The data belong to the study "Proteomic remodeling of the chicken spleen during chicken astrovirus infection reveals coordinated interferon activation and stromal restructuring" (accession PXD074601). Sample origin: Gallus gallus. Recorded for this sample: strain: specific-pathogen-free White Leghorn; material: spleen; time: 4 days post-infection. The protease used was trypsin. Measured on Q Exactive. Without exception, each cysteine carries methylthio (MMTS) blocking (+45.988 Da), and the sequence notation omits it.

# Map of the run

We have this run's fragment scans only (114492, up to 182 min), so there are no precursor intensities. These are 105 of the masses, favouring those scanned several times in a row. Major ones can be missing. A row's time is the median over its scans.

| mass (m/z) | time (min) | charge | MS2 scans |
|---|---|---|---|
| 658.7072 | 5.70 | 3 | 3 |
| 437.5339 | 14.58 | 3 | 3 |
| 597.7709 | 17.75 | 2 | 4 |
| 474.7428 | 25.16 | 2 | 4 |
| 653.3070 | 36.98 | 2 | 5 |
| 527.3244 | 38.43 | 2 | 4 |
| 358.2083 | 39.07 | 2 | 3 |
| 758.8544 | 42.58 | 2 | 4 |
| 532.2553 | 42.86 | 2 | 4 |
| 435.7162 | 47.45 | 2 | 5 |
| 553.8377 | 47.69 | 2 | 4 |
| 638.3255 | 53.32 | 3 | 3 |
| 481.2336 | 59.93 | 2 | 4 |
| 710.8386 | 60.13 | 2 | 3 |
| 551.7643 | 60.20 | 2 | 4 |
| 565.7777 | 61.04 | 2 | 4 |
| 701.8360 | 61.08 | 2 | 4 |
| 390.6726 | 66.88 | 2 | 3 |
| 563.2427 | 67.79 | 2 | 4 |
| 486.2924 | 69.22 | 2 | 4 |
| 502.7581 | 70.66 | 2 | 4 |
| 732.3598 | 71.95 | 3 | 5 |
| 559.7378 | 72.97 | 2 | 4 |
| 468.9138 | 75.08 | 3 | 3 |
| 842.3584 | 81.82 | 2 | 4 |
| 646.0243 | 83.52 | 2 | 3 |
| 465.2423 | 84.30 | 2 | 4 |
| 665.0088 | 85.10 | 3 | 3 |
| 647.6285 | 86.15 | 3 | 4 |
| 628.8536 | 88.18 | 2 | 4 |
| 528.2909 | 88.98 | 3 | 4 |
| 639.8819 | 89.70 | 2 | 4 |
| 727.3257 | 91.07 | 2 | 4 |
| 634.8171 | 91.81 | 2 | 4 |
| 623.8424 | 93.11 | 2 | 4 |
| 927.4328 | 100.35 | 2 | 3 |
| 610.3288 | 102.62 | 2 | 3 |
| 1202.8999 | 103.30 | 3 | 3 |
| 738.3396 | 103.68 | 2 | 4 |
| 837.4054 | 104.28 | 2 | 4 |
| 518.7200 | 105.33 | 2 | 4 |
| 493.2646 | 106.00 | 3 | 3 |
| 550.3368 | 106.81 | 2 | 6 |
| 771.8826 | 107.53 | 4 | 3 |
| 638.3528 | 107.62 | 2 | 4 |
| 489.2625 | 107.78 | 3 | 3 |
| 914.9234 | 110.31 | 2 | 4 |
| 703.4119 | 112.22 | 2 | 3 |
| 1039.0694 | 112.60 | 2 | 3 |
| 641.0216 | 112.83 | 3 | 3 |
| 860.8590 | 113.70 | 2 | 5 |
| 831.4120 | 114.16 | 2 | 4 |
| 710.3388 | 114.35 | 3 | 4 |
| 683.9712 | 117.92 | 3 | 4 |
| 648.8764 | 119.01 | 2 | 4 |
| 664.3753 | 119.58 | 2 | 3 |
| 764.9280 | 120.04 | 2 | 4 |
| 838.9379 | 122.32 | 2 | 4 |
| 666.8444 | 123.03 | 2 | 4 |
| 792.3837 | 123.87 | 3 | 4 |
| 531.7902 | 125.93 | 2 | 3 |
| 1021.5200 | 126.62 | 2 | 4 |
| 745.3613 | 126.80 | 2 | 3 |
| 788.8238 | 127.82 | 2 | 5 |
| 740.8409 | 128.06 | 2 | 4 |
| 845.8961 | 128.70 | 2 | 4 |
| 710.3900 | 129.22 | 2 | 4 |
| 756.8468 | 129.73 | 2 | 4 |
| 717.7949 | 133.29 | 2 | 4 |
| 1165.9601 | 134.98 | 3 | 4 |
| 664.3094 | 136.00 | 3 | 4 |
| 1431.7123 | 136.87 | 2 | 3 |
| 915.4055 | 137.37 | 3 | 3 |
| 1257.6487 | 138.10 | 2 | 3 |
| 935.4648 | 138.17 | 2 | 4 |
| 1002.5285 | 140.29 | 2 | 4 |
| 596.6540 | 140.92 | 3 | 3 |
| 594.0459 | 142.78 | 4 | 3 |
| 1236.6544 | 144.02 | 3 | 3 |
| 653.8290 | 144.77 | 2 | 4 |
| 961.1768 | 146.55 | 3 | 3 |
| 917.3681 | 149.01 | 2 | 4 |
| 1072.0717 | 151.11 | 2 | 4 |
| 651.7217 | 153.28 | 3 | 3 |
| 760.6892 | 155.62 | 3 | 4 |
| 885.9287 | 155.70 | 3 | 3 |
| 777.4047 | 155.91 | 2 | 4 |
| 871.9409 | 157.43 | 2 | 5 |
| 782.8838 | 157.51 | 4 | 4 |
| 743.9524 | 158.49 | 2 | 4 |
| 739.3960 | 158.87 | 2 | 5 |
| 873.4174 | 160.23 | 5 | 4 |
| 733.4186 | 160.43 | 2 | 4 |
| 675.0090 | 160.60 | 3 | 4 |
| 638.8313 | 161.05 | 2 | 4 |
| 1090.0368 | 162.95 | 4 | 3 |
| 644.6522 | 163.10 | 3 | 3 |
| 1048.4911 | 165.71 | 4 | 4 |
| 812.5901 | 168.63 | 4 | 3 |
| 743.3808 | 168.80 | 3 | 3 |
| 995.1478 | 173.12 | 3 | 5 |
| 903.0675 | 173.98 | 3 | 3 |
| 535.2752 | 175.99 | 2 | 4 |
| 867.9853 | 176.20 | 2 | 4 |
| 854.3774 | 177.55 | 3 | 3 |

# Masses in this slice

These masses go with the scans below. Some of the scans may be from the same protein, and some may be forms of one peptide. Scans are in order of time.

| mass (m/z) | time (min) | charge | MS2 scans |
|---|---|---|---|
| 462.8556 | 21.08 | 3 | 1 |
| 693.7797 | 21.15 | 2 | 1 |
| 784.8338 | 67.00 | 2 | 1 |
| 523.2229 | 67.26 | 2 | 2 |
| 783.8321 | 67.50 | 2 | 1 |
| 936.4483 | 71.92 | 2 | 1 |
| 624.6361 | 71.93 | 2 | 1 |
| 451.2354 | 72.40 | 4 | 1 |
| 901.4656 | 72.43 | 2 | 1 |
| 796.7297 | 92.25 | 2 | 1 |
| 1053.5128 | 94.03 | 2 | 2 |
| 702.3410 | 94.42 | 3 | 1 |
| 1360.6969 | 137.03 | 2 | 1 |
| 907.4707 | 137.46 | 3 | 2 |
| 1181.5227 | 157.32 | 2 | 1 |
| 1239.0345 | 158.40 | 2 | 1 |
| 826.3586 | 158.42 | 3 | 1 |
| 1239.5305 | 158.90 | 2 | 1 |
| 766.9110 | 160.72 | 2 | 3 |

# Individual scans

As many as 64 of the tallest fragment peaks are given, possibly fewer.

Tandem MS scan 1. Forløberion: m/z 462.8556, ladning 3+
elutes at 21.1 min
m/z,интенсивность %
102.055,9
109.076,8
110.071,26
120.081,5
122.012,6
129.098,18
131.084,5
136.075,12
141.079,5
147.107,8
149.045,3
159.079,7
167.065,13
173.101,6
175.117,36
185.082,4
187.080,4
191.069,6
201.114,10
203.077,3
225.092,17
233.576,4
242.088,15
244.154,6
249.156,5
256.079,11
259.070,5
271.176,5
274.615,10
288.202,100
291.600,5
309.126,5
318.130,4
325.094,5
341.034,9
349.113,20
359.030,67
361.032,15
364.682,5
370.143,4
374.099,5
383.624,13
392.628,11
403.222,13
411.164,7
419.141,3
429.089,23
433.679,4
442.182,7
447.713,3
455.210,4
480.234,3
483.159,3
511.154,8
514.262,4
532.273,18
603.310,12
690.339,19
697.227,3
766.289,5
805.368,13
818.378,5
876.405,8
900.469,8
Fragment ions: {"y1 +R": 175.117, "y2 +I": 288.202, "y4 +ED": 532.273, "y5 +A": 603.310, "y6 +S": 690.339, "y7 +D": 805.368, "y8 +A": 876.405, "b3 +CHS": 374.099, "b4 +H": 511.154, "b4^2+": 256.079, "b5^2+ +A": 291.600, "b6 +D": 697.227, "b6^2+": 349.113, "b7^2+ +S": 392.628, "y2-NH3": 271.176, "y4-H2O": 514.262, "b7-H2O^2+": 383.624, "b8-H2O^2+": 419.141, "a1": 122.012, "a2": 259.070, "a4": 483.159, "SHAD internal": 411.164, "E immonium": 102.055, "H immonium": 110.071}
Peptide call: CHSHADSAEDIR [near certain]

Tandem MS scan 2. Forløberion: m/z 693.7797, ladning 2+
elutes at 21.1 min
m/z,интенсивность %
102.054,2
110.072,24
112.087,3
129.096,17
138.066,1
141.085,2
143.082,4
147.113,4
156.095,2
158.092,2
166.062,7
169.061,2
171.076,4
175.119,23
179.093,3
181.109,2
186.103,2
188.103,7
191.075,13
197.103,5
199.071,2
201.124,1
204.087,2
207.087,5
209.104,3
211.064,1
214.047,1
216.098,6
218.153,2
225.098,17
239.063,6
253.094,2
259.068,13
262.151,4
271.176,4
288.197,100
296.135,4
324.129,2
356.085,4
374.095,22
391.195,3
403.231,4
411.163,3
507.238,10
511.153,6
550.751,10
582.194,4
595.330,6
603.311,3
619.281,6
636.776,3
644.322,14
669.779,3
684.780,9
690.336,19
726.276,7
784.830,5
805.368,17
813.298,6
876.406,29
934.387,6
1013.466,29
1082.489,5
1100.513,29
Same neutral mass as scan 1, at another charge and at about the same time. Recurring here: scan 1's b3, b4, y1, y5, y6, y7 and y8.
Fragment ions: {"y1 +R": 175.119, "y3 +DI": 403.231, "y5 +AE": 603.311, "y6 +S": 690.336, "y7 +D": 805.368, "y8 +A": 876.406, "y9 +H": 1013.466, "y9^2+": 507.238, "y10^2+ +S": 550.751, "y11^2+ +H": 619.281, "b3 +CHS": 374.095, "b4 +H": 511.153, "b5 +A": 582.194, "y1-NH3": 158.092, "y2-NH3": 271.176, "y10-H2O": 1082.489, "b3-H2O": 356.085, "a2": 259.068, "precursor-H2O^2+": 684.780, "HA-CO internal": 181.109, "HS-CO internal": 197.103, "HS-H2O internal": 207.087, "HA internal": 209.104, "HS internal": 225.098, "SHA internal": 296.135, "HAD internal": 324.129, "SHAD internal": 411.163, "E immonium": 102.054, "H immonium": 110.072, "R-NH3 immonium": 112.087}
Peptide call: CHSHADSAEDIR [near certain]

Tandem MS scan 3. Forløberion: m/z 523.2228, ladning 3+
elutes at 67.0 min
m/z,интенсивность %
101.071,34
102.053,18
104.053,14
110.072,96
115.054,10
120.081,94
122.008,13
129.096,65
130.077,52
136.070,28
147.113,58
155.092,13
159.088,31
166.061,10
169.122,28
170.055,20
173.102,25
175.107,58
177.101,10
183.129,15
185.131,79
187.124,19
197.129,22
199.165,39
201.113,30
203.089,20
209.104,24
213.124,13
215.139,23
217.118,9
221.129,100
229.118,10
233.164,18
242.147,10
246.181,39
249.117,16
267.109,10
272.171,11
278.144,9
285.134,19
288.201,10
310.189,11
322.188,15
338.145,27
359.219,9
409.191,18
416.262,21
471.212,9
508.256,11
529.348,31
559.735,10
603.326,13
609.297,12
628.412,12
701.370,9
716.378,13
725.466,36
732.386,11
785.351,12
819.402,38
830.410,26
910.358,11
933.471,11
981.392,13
Fragment ions: {"y1 +K": 147.113, "y2 +V": 246.181, "y8": 910.358, "y10^2+ +HA": 559.735, "a2": 221.129, "AEH internal": 338.145, "H immonium": 110.072, "F immonium": 120.081}
Peptide call: TFAEHAVEGDCDVK at M+1 [toss-up]

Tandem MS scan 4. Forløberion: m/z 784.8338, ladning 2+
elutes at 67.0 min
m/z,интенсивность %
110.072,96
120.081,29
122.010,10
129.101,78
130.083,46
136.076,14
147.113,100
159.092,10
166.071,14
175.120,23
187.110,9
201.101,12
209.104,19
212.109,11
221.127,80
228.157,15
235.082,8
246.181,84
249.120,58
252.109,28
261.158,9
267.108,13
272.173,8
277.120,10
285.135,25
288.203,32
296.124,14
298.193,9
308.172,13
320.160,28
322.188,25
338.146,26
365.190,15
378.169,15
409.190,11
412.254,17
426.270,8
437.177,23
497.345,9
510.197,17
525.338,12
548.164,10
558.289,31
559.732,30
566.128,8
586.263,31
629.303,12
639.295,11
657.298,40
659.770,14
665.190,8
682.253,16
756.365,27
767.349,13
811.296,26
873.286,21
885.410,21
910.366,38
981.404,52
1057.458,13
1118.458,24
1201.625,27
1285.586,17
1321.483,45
Fragment ions: {"y1 +K": 147.113, "y2 +V": 246.181, "y6": 682.253, "y7 +E": 811.296, "y8 +V": 910.366, "y9 +A": 981.404, "y10 +H": 1118.458, "y10^2+": 559.732, "y12^2+ +AE": 659.770, "b2 +TF": 249.120, "b3 +A": 320.160, "b5 +EH": 586.263, "b6 +A": 657.298, "b7 +V": 756.365, "b8 +E": 885.410, "b10 +GD": 1057.458, "b12 +CD": 1321.483, "y1-H2O": 129.101, "b6-H2O": 639.295, "a2": 221.127, "a6": 629.303, "HA internal": 209.104, "EH internal": 267.108, "HAV internal": 308.172, "AEH internal": 338.146, "H immonium": 110.072, "F immonium": 120.081}
Peptide call: TFAEHAVEGDCDVK at M+2 [near certain]

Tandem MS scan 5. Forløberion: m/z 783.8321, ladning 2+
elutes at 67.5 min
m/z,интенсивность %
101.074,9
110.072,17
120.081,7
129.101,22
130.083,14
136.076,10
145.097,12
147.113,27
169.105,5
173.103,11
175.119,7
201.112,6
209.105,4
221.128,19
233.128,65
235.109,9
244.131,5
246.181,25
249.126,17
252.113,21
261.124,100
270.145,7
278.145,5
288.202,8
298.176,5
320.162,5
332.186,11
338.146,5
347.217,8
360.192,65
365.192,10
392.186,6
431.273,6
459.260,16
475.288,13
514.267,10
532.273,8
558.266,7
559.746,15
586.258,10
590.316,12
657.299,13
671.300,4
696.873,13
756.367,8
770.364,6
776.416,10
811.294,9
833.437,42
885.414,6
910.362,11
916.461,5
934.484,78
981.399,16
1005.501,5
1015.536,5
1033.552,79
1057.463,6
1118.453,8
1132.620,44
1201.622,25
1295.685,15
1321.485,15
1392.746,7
Fragment ions: {"y1 +K": 147.113, "y2 +V": 246.181, "y7": 811.294, "y8 +V": 910.362, "y9 +A": 981.399, "y10 +H": 1118.453, "b2 +TF": 249.126, "b3 +A": 320.162, "b5 +EH": 586.258, "b6 +A": 657.299, "b7 +V": 756.367, "b8 +E": 885.414, "b10 +GD": 1057.463, "b12 +CD": 1321.485, "y1-H2O": 129.101, "a2": 221.128, "a5": 558.266, "AEH internal": 338.146, "H immonium": 110.072, "F immonium": 120.081}
Peptide call: TFAEHAVEGDCDVK [near certain]
Likely co-fragmented peptide: TAPYVVTGSVDQTVK [z=2] - b3 270.145, y4 475.288, b5 532.273, y5 590.316, y7 776.416, y8 833.437, y9 934.484, y10 1033.552, y11 1132.620, y12 1295.685

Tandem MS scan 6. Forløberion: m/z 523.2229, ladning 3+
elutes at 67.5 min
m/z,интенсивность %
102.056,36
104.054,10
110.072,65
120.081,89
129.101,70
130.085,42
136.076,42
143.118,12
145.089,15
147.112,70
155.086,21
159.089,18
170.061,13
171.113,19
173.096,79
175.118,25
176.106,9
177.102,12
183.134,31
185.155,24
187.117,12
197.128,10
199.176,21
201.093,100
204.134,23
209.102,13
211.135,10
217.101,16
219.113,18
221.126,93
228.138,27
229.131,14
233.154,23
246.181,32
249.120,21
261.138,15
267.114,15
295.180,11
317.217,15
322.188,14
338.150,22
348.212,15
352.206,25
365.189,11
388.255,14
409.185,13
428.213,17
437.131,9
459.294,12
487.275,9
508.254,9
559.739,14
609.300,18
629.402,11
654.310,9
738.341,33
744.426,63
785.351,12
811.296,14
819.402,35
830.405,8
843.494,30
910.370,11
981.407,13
Fragment ions: {"y1 +K": 147.112, "y2 +V": 246.181, "y7": 811.296, "y8 +V": 910.370, "y9 +A": 981.407, "y10^2+ +H": 559.739, "b2 +TF": 249.120, "y1-H2O": 129.101, "y1-NH3": 130.085, "a2": 221.126, "AEHA internal": 409.185, "E immonium": 102.056, "H immonium": 110.072, "F immonium": 120.081}
Peptide call: TFAEHAVEGDCDVK at M+1 [near certain]

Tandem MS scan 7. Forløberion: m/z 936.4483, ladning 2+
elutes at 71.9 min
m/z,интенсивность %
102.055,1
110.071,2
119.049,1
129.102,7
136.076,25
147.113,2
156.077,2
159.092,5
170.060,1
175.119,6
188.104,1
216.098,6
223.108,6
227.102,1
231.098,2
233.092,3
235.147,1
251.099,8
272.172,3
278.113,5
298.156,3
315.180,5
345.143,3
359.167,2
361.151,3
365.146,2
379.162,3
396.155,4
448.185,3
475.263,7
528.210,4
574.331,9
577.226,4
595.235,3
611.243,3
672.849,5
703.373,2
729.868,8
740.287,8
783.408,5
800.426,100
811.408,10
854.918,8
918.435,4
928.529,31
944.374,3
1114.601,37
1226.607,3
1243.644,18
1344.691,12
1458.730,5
Fragment ions: {"y1 +R": 175.119, "y4 +VNS": 475.263, "y5 +V": 574.331, "y6 +E": 703.373, "y7 +P": 800.426, "y8 +K": 928.529, "y9 +W": 1114.601, "y10 +E": 1243.644, "y11 +T": 1344.691, "y11^2+": 672.849, "y12 +N": 1458.730, "y12^2+": 729.868, "y13^2+ +Y": 811.408, "y14^2+ +S": 854.918, "b4": 528.210, "b7 +TEW": 944.374, "y3-NH3": 359.167, "y10-NH3": 1226.607, "b2-H2O": 233.092, "b3-H2O": 396.155, "b5-H2O": 611.243, "b6-H2O": 740.287, "a2": 223.108, "NT-CO internal": 188.104, "NT internal": 216.098, "PE internal": 227.102, "TE internal": 231.098, "YN internal": 278.113, "WK internal": 315.180, "NTE internal": 345.143, "YNT-H2O internal": 361.151, "SYN internal": 365.146, "YNT internal": 379.162, "E immonium": 102.055, "Y immonium": 136.076, "W immonium": 159.092}
Peptide call: YSYNTEWKPEVVNSR [near certain]

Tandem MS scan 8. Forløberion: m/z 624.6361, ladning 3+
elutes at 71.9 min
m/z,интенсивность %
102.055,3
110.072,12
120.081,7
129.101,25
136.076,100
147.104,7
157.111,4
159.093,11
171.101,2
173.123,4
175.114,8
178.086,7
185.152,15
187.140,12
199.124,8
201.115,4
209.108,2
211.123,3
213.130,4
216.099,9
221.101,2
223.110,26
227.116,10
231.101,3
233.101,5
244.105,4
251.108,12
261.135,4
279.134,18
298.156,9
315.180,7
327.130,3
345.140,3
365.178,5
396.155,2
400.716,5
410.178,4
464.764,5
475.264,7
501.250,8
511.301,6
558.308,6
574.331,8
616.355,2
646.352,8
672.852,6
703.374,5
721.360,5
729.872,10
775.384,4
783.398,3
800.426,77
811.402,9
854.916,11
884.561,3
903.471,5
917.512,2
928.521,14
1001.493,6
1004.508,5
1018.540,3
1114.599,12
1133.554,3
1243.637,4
The same neutral mass as scan 7, at another charge and at about the same time. Recurring here: that scan's y7, y8, y9, y10, y11^2+, y12^2+, y13^2+ and y14^2+.
Fragment ions: {"y4": 475.264, "y5 +V": 574.331, "y6 +E": 703.374, "y7 +P": 800.426, "y7^2+": 400.716, "y8 +K": 928.521, "y8^2+": 464.764, "y9 +W": 1114.599, "y10 +E": 1243.637, "y11^2+ +T": 672.852, "y12^2+ +N": 729.872, "y13^2+ +Y": 811.402, "y14^2+ +S": 854.916, "y7-NH3": 783.398, "y12-NH3^2+": 721.360, "b3-H2O": 396.155, "a2": 223.110, "NT internal": 216.099, "WK internal": 315.180, "NTE-H2O internal": 327.130, "NTE internal": 345.140, "E immonium": 102.055, "Y immonium": 136.076, "W immonium": 159.093}
Peptide call: YSYNTEWKPEVVNSR [near certain]

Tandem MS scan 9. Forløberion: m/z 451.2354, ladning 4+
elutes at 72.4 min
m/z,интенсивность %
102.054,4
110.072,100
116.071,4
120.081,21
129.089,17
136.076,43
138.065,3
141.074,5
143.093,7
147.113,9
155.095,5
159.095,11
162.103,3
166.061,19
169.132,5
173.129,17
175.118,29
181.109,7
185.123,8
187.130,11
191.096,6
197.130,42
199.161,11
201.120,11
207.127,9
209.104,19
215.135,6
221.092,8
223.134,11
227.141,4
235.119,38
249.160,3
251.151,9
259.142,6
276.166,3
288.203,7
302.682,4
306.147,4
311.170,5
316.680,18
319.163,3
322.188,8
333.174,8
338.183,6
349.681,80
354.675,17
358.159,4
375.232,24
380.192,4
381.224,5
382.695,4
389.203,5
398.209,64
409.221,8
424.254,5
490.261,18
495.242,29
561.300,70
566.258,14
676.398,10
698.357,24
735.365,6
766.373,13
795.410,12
Fragment ions: {"y1 +R": 175.118, "y2 +T": 276.166, "y3 +V": 375.232, "y4 +D": 490.261, "y5 +A": 561.300, "y6 +H": 698.357, "y6^2+": 349.681, "y7 +P": 795.410, "y7^2+": 398.209, "y2-NH3": 259.142, "y7-H2O^2+": 389.203, "b3-H2O": 311.170, "b4-H2O": 424.254, "b6-H2O^2+": 316.680, "AH-CO internal": 181.109, "AH internal": 209.104, "PH internal": 235.119, "HL internal": 251.151, "LAH internal": 322.188, "LED internal": 358.159, "HLE internal": 380.192, "SLAH internal": 409.221, "E immonium": 102.054, "H immonium": 110.072}
Peptide call: QLSLAHLEDPHADVTR [very likely]

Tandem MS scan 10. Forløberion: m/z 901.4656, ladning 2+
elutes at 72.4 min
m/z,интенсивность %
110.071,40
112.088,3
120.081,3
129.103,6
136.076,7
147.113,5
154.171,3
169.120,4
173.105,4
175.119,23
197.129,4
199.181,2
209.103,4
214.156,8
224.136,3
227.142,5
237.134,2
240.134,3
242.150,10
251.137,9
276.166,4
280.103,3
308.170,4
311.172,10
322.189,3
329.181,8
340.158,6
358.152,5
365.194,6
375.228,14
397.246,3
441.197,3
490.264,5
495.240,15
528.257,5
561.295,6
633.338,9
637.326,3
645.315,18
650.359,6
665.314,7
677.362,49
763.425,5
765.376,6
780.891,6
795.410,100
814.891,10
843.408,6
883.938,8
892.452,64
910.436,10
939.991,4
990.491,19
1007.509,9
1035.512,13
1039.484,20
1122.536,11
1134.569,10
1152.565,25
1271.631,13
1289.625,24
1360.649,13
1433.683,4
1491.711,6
The same neutral mass as scan 9, at another charge and at about the same time. Recurring here: that scan's y1, y2, y4, y5 and y7.
Fragment ions: {"y1 +R": 175.119, "y2 +T": 276.166, "y4 +DV": 490.264, "y5 +A": 561.295, "y7 +PH": 795.410, "y8 +D": 910.436, "y9 +E": 1039.484, "y10 +L": 1152.565, "y11 +H": 1289.625, "y11^2+": 645.315, "y12 +A": 1360.649, "y14^2+ +SL": 780.891, "b2 +QL": 242.150, "b3 +S": 329.181, "b6 +LAH": 650.359, "b9 +LED": 1007.509, "b2-H2O": 224.136, "b3-H2O": 311.172, "b6-NH3": 633.338, "b9-NH3": 990.491, "a2": 214.156, "precursor-H2O^2+": 892.452, "AH internal": 209.103, "LAH internal": 322.189, "H immonium": 110.071, "R-NH3 immonium": 112.088}
Peptide call: QLSLAHLEDPHADVTR [near certain]

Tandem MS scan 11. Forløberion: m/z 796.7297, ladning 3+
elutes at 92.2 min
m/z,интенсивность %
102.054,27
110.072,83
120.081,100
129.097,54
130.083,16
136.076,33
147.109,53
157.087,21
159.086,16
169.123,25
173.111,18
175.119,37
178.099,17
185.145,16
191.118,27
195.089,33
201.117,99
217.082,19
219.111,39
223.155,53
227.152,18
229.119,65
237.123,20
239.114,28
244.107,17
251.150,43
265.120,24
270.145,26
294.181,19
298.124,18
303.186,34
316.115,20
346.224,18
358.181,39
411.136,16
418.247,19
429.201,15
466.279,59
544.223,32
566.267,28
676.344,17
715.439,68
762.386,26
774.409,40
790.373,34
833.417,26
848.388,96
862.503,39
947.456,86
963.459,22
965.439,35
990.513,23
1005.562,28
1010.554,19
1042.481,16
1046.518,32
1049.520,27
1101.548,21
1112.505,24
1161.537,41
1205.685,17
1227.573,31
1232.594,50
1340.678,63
Fragment ions: {"y7": 715.439, "y8 +F": 862.503, "b5": 566.267, "b7 +PV": 762.386, "b8 +A": 833.417, "b10 +SE": 1049.520, "b20^2+": 1042.481, "E immonium": 102.054, "H immonium": 110.072, "F immonium": 120.081}
Peptide call: ISHNNPVASESSSSEFPSLLSAK [very likely]

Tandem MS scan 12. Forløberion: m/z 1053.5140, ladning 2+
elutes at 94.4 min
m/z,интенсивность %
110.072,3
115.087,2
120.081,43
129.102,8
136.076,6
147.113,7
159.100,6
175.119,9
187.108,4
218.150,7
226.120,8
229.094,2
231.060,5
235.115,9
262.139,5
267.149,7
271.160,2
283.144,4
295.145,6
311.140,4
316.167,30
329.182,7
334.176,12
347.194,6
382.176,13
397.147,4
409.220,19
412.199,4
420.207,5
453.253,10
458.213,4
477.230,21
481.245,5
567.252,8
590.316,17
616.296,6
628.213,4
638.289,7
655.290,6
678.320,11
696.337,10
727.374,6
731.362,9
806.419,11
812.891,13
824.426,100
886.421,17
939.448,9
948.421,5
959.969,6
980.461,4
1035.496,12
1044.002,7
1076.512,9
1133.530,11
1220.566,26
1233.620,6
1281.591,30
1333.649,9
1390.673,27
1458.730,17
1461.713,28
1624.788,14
Fragment ions: {"y1 +K": 147.113, "y2 +D": 262.139, "y4 +SA": 420.207, "y5 +G": 477.230, "y6 +L": 590.316, "y7 +H": 727.374, "y8 +P": 824.426, "y9 +D": 939.448, "y10 +H": 1076.512, "y11 +G": 1133.530, "y12 +S": 1220.566, "y13 +L": 1333.649, "y14 +G": 1390.673, "y15 +A": 1461.713, "y15^2+": 731.362, "y16 +Y": 1624.788, "y16^2+": 812.891, "y17^2+ +F": 886.421, "b2 +VS": 187.108, "b3 +F": 334.176, "b4 +F": 481.245, "b12": 1281.591, "y1-H2O": 129.102, "y8-H2O": 806.419, "b3-H2O": 316.167, "a4": 453.253, "precursor-H2O^2+": 1044.002, "FF-CO internal": 267.149, "FY-CO internal": 283.144, "FF internal": 295.145, "FY internal": 311.140, "AGLS internal": 329.182, "SFF internal": 382.176, "SGHD internal": 397.147, "H immonium": 110.072, "F immonium": 120.081, "Y immonium": 136.076}
Peptide call: VSFFYAGLSGHDPHLGSADK at M+1 [near certain]

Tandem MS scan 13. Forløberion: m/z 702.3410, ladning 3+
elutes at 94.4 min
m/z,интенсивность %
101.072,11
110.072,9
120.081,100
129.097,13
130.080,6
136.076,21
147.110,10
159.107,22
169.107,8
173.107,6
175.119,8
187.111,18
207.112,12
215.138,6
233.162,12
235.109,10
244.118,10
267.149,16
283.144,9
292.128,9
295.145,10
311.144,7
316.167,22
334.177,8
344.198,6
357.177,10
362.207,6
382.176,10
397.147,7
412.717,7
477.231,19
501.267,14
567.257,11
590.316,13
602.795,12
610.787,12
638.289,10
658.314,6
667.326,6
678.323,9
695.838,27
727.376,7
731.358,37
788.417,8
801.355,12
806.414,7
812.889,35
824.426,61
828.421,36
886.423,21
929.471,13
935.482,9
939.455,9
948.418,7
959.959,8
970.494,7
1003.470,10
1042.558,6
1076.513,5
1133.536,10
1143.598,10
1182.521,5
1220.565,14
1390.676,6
Fragment ions: {"y1 +K": 147.110, "y5": 477.231, "y6 +L": 590.316, "y7 +H": 727.376, "y8 +P": 824.426, "y8^2+": 412.717, "y9 +D": 939.455, "y10 +H": 1076.513, "y11 +G": 1133.536, "y12 +S": 1220.565, "y12^2+": 610.787, "y13^2+ +L": 667.326, "y14 +G": 1390.676, "y14^2+": 695.838, "y15^2+ +A": 731.358, "y16^2+ +Y": 812.889, "y17^2+ +F": 886.423, "y18^2+ +F": 959.959, "y19^2+ +S": 1003.470, "b2 +VS": 187.111, "b3 +F": 334.177, "y8-H2O": 806.414, "b3-H2O": 316.167, "SF-CO internal": 207.112, "SF internal": 235.109, "FF-CO internal": 267.149, "YAG internal": 292.128, "FF internal": 295.145, "SFF internal": 382.176, "SGHD internal": 397.147, "H immonium": 110.072, "F immonium": 120.081, "Y immonium": 136.076}
Peptide call: VSFFYAGLSGHDPHLGSADK [near certain]

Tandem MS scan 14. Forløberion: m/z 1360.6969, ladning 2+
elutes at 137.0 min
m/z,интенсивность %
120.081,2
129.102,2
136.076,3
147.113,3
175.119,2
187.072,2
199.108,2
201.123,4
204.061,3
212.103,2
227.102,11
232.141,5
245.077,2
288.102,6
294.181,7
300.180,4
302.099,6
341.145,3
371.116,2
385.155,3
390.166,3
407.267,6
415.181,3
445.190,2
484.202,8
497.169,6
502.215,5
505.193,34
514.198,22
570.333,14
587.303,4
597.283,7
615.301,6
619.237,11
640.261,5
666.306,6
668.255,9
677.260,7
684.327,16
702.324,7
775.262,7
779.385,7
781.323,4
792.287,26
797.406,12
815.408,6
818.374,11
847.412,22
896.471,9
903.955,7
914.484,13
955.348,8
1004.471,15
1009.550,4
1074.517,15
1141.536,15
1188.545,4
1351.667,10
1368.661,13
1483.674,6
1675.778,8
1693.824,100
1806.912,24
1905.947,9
Fragment ions: {"y1 +R": 175.119, "y2 +G": 232.141, "y7": 818.374, "y9 +SV": 1004.471, "y10 +H": 1141.536, "y12 +NI": 1368.661, "y13 +D": 1483.674, "y15 +PL": 1693.824, "y15^2+": 847.412, "y16 +I": 1806.912, "y16^2+": 903.955, "y17 +V": 1905.947, "b2 +SL": 201.123, "b4 +DE": 445.190, "b5 +G": 502.215, "b6 +L": 615.301, "b7 +S": 702.324, "b8 +L": 815.408, "b9 +V": 914.484, "b5-H2O": 484.202, "b6-H2O": 597.283, "b7-H2O": 684.327, "b8-H2O": 797.406, "b9-H2O": 896.471, "b10-H2O": 1009.550, "a6": 587.303, "EG internal": 187.072, "DE internal": 245.077, "DEG internal": 302.099, "LDEG internal": 415.181}
Peptide call: SLDEGLSLVIPLDNIHSVSQQNEGR [near certain]

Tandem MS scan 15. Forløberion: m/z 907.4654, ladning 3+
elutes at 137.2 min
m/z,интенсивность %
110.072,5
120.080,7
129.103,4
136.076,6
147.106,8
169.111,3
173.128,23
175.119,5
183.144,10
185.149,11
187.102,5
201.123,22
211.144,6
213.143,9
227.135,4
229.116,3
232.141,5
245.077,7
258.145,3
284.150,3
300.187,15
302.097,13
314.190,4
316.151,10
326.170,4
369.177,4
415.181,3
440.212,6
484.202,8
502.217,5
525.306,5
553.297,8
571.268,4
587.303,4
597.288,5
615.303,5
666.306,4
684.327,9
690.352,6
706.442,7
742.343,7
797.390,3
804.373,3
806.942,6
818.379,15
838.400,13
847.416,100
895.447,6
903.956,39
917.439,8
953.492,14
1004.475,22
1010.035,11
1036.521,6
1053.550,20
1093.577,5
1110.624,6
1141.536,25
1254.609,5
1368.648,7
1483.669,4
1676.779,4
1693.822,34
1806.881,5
The same neutral mass as scan 14, in a different charge state and at about the same time. Shared peaks include scan 14's y7, y9, y10, y12, y13, y15, y15^2+ and y16^2+.
Fragment ions: {"y1 +R": 175.119, "y2 +G": 232.141, "y7": 818.379, "y8 +V": 917.439, "y9 +S": 1004.475, "y10 +H": 1141.536, "y10^2+": 571.268, "y11 +I": 1254.609, "y12 +N": 1368.648, "y13 +D": 1483.669, "y13^2+": 742.343, "y15 +PL": 1693.822, "y15^2+": 847.416, "y16^2+ +I": 903.956, "y17^2+ +V": 953.492, "y18^2+ +L": 1010.035, "y19^2+ +S": 1053.550, "b2 +SL": 201.123, "b3 +D": 316.151, "b5 +EG": 502.217, "b6 +L": 615.303, "y15-NH3": 1676.779, "y15-H2O^2+": 838.400, "y16-NH3^2+": 895.447, "b5-H2O": 484.202, "b6-H2O": 597.288, "b7-H2O": 684.327, "a2": 173.128, "a6": 587.303, "IP internal": 211.144, "LD internal": 229.116, "DE internal": 245.077, "GLS internal": 258.145, "DEG internal": 302.097, "PLD internal": 326.170, "LDEG internal": 415.181, "PLDN internal": 440.212, "PLDNI internal": 553.297, "PLDNIH internal": 690.352, "H immonium": 110.072}
Peptide call: SLDEGLSLVIPLDNIHSVSQQNEGR [near certain]

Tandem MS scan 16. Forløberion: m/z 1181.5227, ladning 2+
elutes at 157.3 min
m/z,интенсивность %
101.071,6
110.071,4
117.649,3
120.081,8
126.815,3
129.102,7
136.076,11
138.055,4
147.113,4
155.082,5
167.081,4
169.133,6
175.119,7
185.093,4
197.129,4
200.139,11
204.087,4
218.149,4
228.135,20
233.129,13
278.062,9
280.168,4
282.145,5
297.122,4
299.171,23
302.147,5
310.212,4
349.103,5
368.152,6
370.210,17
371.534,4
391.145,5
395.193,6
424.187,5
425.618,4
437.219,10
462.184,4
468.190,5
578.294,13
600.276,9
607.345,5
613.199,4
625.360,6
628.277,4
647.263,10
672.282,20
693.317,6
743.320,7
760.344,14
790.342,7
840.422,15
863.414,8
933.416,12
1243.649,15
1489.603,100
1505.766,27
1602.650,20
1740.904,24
Fragment ions: {"y1 +K": 147.113, "y2 +A": 218.149, "y4 +CT": 468.190, "y6 +GF": 672.282, "y13": 1489.603, "b2 +NL": 228.135, "b3 +A": 299.171, "b4 +A": 370.210, "b6 +CQ": 647.263, "b7 +L": 760.344, "y1-H2O": 129.102, "b3-NH3": 282.145, "b7-NH3": 743.320, "a2": 200.139, "CQ internal": 278.062, "CQL internal": 391.145, "ACQL internal": 462.184, "Q immonium": 101.071, "F immonium": 120.081}
Peptide call: NLAACQLLPEDQSNFGFCTAK [near certain]

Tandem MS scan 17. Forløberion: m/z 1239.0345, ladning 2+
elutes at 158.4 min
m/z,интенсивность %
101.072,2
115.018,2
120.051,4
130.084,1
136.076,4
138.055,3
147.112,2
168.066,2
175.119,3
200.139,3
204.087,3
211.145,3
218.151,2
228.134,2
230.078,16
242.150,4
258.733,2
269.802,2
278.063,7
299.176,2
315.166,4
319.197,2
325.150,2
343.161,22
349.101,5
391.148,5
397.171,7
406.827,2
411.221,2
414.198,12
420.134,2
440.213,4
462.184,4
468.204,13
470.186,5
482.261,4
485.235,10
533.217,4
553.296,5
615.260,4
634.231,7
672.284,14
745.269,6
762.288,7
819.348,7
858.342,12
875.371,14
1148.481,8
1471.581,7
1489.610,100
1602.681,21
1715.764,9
Compared with scan 16, the neutral mass is about 115.02 Da heavier. Shared peaks include that scan's y1, y2, y6 and y13. Moved by the same mass: that scan's b2 to 343.161 (b3 here), b3 to 414.198 (b4 here), b4 to 485.235 (b5 here), b6 to 762.288 (b7 here), b7 to 875.371 (b8 here).
Fragment ions: {"y1 +K": 147.112, "y2 +A": 218.151, "y3 +T": 319.197, "y5 +FC": 615.260, "y6 +G": 672.284, "y7 +F": 819.348, "y10 +QSN": 1148.481, "y13 +PED": 1489.610, "y14 +L": 1602.681, "y15 +L": 1715.764, "b2 +DN": 230.078, "b3 +L": 343.161, "b4 +A": 414.198, "b5 +A": 485.235, "b6 +C": 634.231, "b7 +Q": 762.288, "b8 +L": 875.371, "y1-NH3": 130.084, "y2-H2O": 200.139, "y13-H2O": 1471.581, "b3-H2O": 325.150, "b4-NH3": 397.171, "b5-NH3": 468.204, "b7-NH3": 745.269, "b8-NH3": 858.342, "a3": 315.166, "LP internal": 211.145, "NL internal": 228.134, "QL internal": 242.150, "CQ internal": 278.063, "ACQ internal": 349.101, "CQL internal": 391.148, "AACQ internal": 420.134, "ACQL internal": 462.184, "PEDQ internal": 470.186, "Q immonium": 101.072}
Peptide call: DNLAACQLLPEDQSNFGFCTAK [near certain]

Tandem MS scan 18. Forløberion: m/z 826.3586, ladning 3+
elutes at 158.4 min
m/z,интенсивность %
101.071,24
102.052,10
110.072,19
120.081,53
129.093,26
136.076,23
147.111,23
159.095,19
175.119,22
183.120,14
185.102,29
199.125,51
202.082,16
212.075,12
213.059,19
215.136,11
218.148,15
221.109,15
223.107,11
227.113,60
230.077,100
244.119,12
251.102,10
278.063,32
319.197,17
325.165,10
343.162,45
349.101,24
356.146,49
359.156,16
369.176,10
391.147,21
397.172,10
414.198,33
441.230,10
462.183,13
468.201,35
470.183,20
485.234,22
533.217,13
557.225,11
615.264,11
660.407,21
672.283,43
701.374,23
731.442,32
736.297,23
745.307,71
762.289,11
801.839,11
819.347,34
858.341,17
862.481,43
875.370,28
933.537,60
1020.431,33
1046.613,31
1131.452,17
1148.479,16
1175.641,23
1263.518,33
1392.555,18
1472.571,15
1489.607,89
Same neutral mass as scan 17, in a different charge state and at about the same time. The peaks in common include scan 17's y1, y2, y3, y5, y6, y7, y10 and y13.
Fragment ions: {"y1 +K": 147.111, "y2 +A": 218.148, "y3 +T": 319.197, "y4 +C": 468.201, "y5 +F": 615.264, "y6 +G": 672.283, "y7 +F": 819.347, "y9 +SN": 1020.431, "y10 +Q": 1148.479, "y11 +D": 1263.518, "y12 +E": 1392.555, "y13 +P": 1489.607, "y13^2+": 745.307, "y14^2+ +L": 801.839, "b2 +DN": 230.077, "b3 +L": 343.162, "b4 +A": 414.198, "b5 +A": 485.234, "b7 +CQ": 762.289, "b8 +L": 875.370, "y10-NH3": 1131.452, "y13-NH3": 1472.571, "y13-H2O^2+": 736.297, "b4-NH3": 397.172, "b8-NH3": 858.341, "a2": 202.082, "CQ internal": 278.063, "ACQ internal": 349.101, "CQL internal": 391.147, "ACQL internal": 462.183, "Q immonium": 101.071, "F immonium": 120.081}
Peptide call: DNLAACQLLPEDQSNFGFCTAK [near certain]
Likely co-fragmented peptide: YSPEEIAMATVTALR [z=2] - y1 175.119, b2 251.102, y6 660.407, y7 731.442, y8 862.481, y11 1175.641

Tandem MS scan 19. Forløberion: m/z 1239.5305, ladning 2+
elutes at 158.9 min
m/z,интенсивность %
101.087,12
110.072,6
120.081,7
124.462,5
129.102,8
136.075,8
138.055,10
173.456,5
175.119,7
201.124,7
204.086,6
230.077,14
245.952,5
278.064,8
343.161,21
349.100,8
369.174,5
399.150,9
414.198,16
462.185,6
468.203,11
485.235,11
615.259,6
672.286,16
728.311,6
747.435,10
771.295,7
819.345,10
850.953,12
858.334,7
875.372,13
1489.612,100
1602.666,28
Fragment ions: {"y5": 615.259, "y6 +G": 672.286, "y7 +F": 819.345, "y13": 1489.612, "y14 +L": 1602.666, "b2 +DN": 230.077, "b3 +L": 343.161, "b4 +A": 414.198, "b5 +A": 485.235, "b8 +CQL": 875.372, "y1-H2O": 129.102, "y2-NH3": 201.124, "b8-NH3": 858.334, "CQ internal": 278.064, "ACQ internal": 349.100, "ACQL internal": 462.185, "F immonium": 120.081}
Peptide call: DNLAACQLLPEDQSNFGFCTAK at M+1 [very likely]

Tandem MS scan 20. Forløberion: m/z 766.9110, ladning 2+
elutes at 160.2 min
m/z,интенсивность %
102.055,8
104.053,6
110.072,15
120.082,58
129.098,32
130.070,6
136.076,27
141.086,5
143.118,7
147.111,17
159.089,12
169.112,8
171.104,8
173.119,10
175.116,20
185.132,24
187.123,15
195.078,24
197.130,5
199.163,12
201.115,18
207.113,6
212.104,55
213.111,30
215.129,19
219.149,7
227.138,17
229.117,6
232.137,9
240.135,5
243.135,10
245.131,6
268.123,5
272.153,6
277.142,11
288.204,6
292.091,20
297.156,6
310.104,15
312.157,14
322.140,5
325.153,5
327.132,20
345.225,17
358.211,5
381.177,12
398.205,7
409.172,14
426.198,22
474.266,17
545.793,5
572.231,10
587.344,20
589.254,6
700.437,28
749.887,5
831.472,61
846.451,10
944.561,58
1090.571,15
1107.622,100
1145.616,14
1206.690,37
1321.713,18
Fragment ions: {"y1 +R": 175.116, "y2 +G": 232.137, "y3 +I": 345.225, "y4 +E": 474.266, "y5 +L": 587.344, "y6 +L": 700.437, "y7 +M": 831.472, "y8 +L": 944.561, "y9 +Y": 1107.622, "y10 +V": 1206.690, "y11 +D": 1321.713, "b2 +NP": 212.104, "b3 +D": 327.132, "b4 +V": 426.198, "b5 +Y": 589.254, "y9-NH3^2+": 545.793, "b2-NH3": 195.078, "b3-NH3": 310.104, "b4-NH3": 409.172, "b5-NH3": 572.231, "a4": 398.205, "LE internal": 243.135, "LM internal": 245.131, "PDV internal": 312.157, "E immonium": 102.055, "M immonium": 104.053, "Y immonium": 136.076}
Peptide call: NPDVYLMLLEIGR [near certain]

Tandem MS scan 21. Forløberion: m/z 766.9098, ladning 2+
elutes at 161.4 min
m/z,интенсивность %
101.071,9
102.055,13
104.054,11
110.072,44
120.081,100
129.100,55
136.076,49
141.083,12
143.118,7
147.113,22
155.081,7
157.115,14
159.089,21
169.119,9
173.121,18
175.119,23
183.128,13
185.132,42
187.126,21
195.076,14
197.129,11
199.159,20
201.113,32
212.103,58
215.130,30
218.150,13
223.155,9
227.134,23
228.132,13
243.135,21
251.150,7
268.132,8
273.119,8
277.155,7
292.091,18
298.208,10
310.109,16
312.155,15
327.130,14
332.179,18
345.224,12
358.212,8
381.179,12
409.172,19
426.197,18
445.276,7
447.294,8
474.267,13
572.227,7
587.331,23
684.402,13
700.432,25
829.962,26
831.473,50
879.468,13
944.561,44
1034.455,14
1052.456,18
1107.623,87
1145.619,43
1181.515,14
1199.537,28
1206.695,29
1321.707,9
Same precursor as scan 20. Shared peaks include scan 20's y3, y4, y6, y7, y8, y9, y10 and y11.
Fragment ions: {"y1 +R": 175.119, "y3 +IG": 345.224, "y4 +E": 474.267, "y6 +LL": 700.432, "y7 +M": 831.473, "y8 +L": 944.561, "y9 +Y": 1107.623, "y10 +V": 1206.695, "y11 +D": 1321.707, "b2 +NP": 212.103, "b3 +D": 327.130, "b4 +V": 426.197, "b2-NH3": 195.076, "b4-NH3": 409.172, "b5-NH3": 572.227, "PDV internal": 312.155, "E immonium": 102.055, "M immonium": 104.054, "Y immonium": 136.076}
Peptide call: NPDVYLMLLEIGR [near certain]

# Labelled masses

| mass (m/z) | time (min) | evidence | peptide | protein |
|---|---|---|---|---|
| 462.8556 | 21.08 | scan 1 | CHSHADSAEDIR | AHSG |
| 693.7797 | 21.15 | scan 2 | CHSHADSAEDIR | AHSG |
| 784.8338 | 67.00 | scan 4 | TFAEHAVEGDCDVK at M+2 | AHSG |
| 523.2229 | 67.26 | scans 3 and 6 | TFAEHAVEGDCDVK at M+1 | AHSG |
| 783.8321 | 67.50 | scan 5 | TFAEHAVEGDCDVK | AHSG |
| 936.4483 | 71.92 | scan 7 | YSYNTEWKPEVVNSR | TMEM43 |
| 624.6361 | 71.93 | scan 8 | YSYNTEWKPEVVNSR | TMEM43 |
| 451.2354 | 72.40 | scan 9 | QLSLAHLEDPHADVTR | TMEM43 |
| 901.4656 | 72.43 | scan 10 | QLSLAHLEDPHADVTR | TMEM43 |
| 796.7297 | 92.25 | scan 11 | ISHNNPVASESSSSEFPSLLSAK | AHSG |
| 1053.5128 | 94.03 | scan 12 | VSFFYAGLSGHDPHLGSADK at M+1 | TMEM43 |
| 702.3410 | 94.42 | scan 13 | VSFFYAGLSGHDPHLGSADK | TMEM43 |
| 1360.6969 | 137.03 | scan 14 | SLDEGLSLVIPLDNIHSVSQQNEGR | TMEM43 |
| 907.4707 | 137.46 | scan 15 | SLDEGLSLVIPLDNIHSVSQQNEGR | TMEM43 |
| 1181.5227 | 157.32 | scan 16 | NLAACQLLPEDQSNFGFCTAK | AHSG |
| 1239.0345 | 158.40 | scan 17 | DNLAACQLLPEDQSNFGFCTAK | AHSG |
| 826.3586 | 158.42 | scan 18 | DNLAACQLLPEDQSNFGFCTAK | AHSG |
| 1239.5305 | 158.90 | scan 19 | DNLAACQLLPEDQSNFGFCTAK at M+1 | AHSG |
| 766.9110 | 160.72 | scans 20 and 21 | NPDVYLMLLEIGR | AHSG |

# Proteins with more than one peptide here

- Scans 1, 2, 4, 5, 6, 11, 16, 17, 18, 19, 20 and 21: 6 peptides of Alpha 2-HS glycoprotein (AHSG, A0A8V0YUT8). These scans cover residues 101-114, 129-140, 172-184, 213-234 and 284-306 of its 344 residues. Scan 3 may belong here too.
- Scans 7, 8, 9, 10, 12, 13, 14 and 15: 4 peptides of Transmembrane protein 43 (TMEM43, E1BUH7). These scans cover residues 63-87, 145-159, 205-220 and 241-260 of its 400 residues.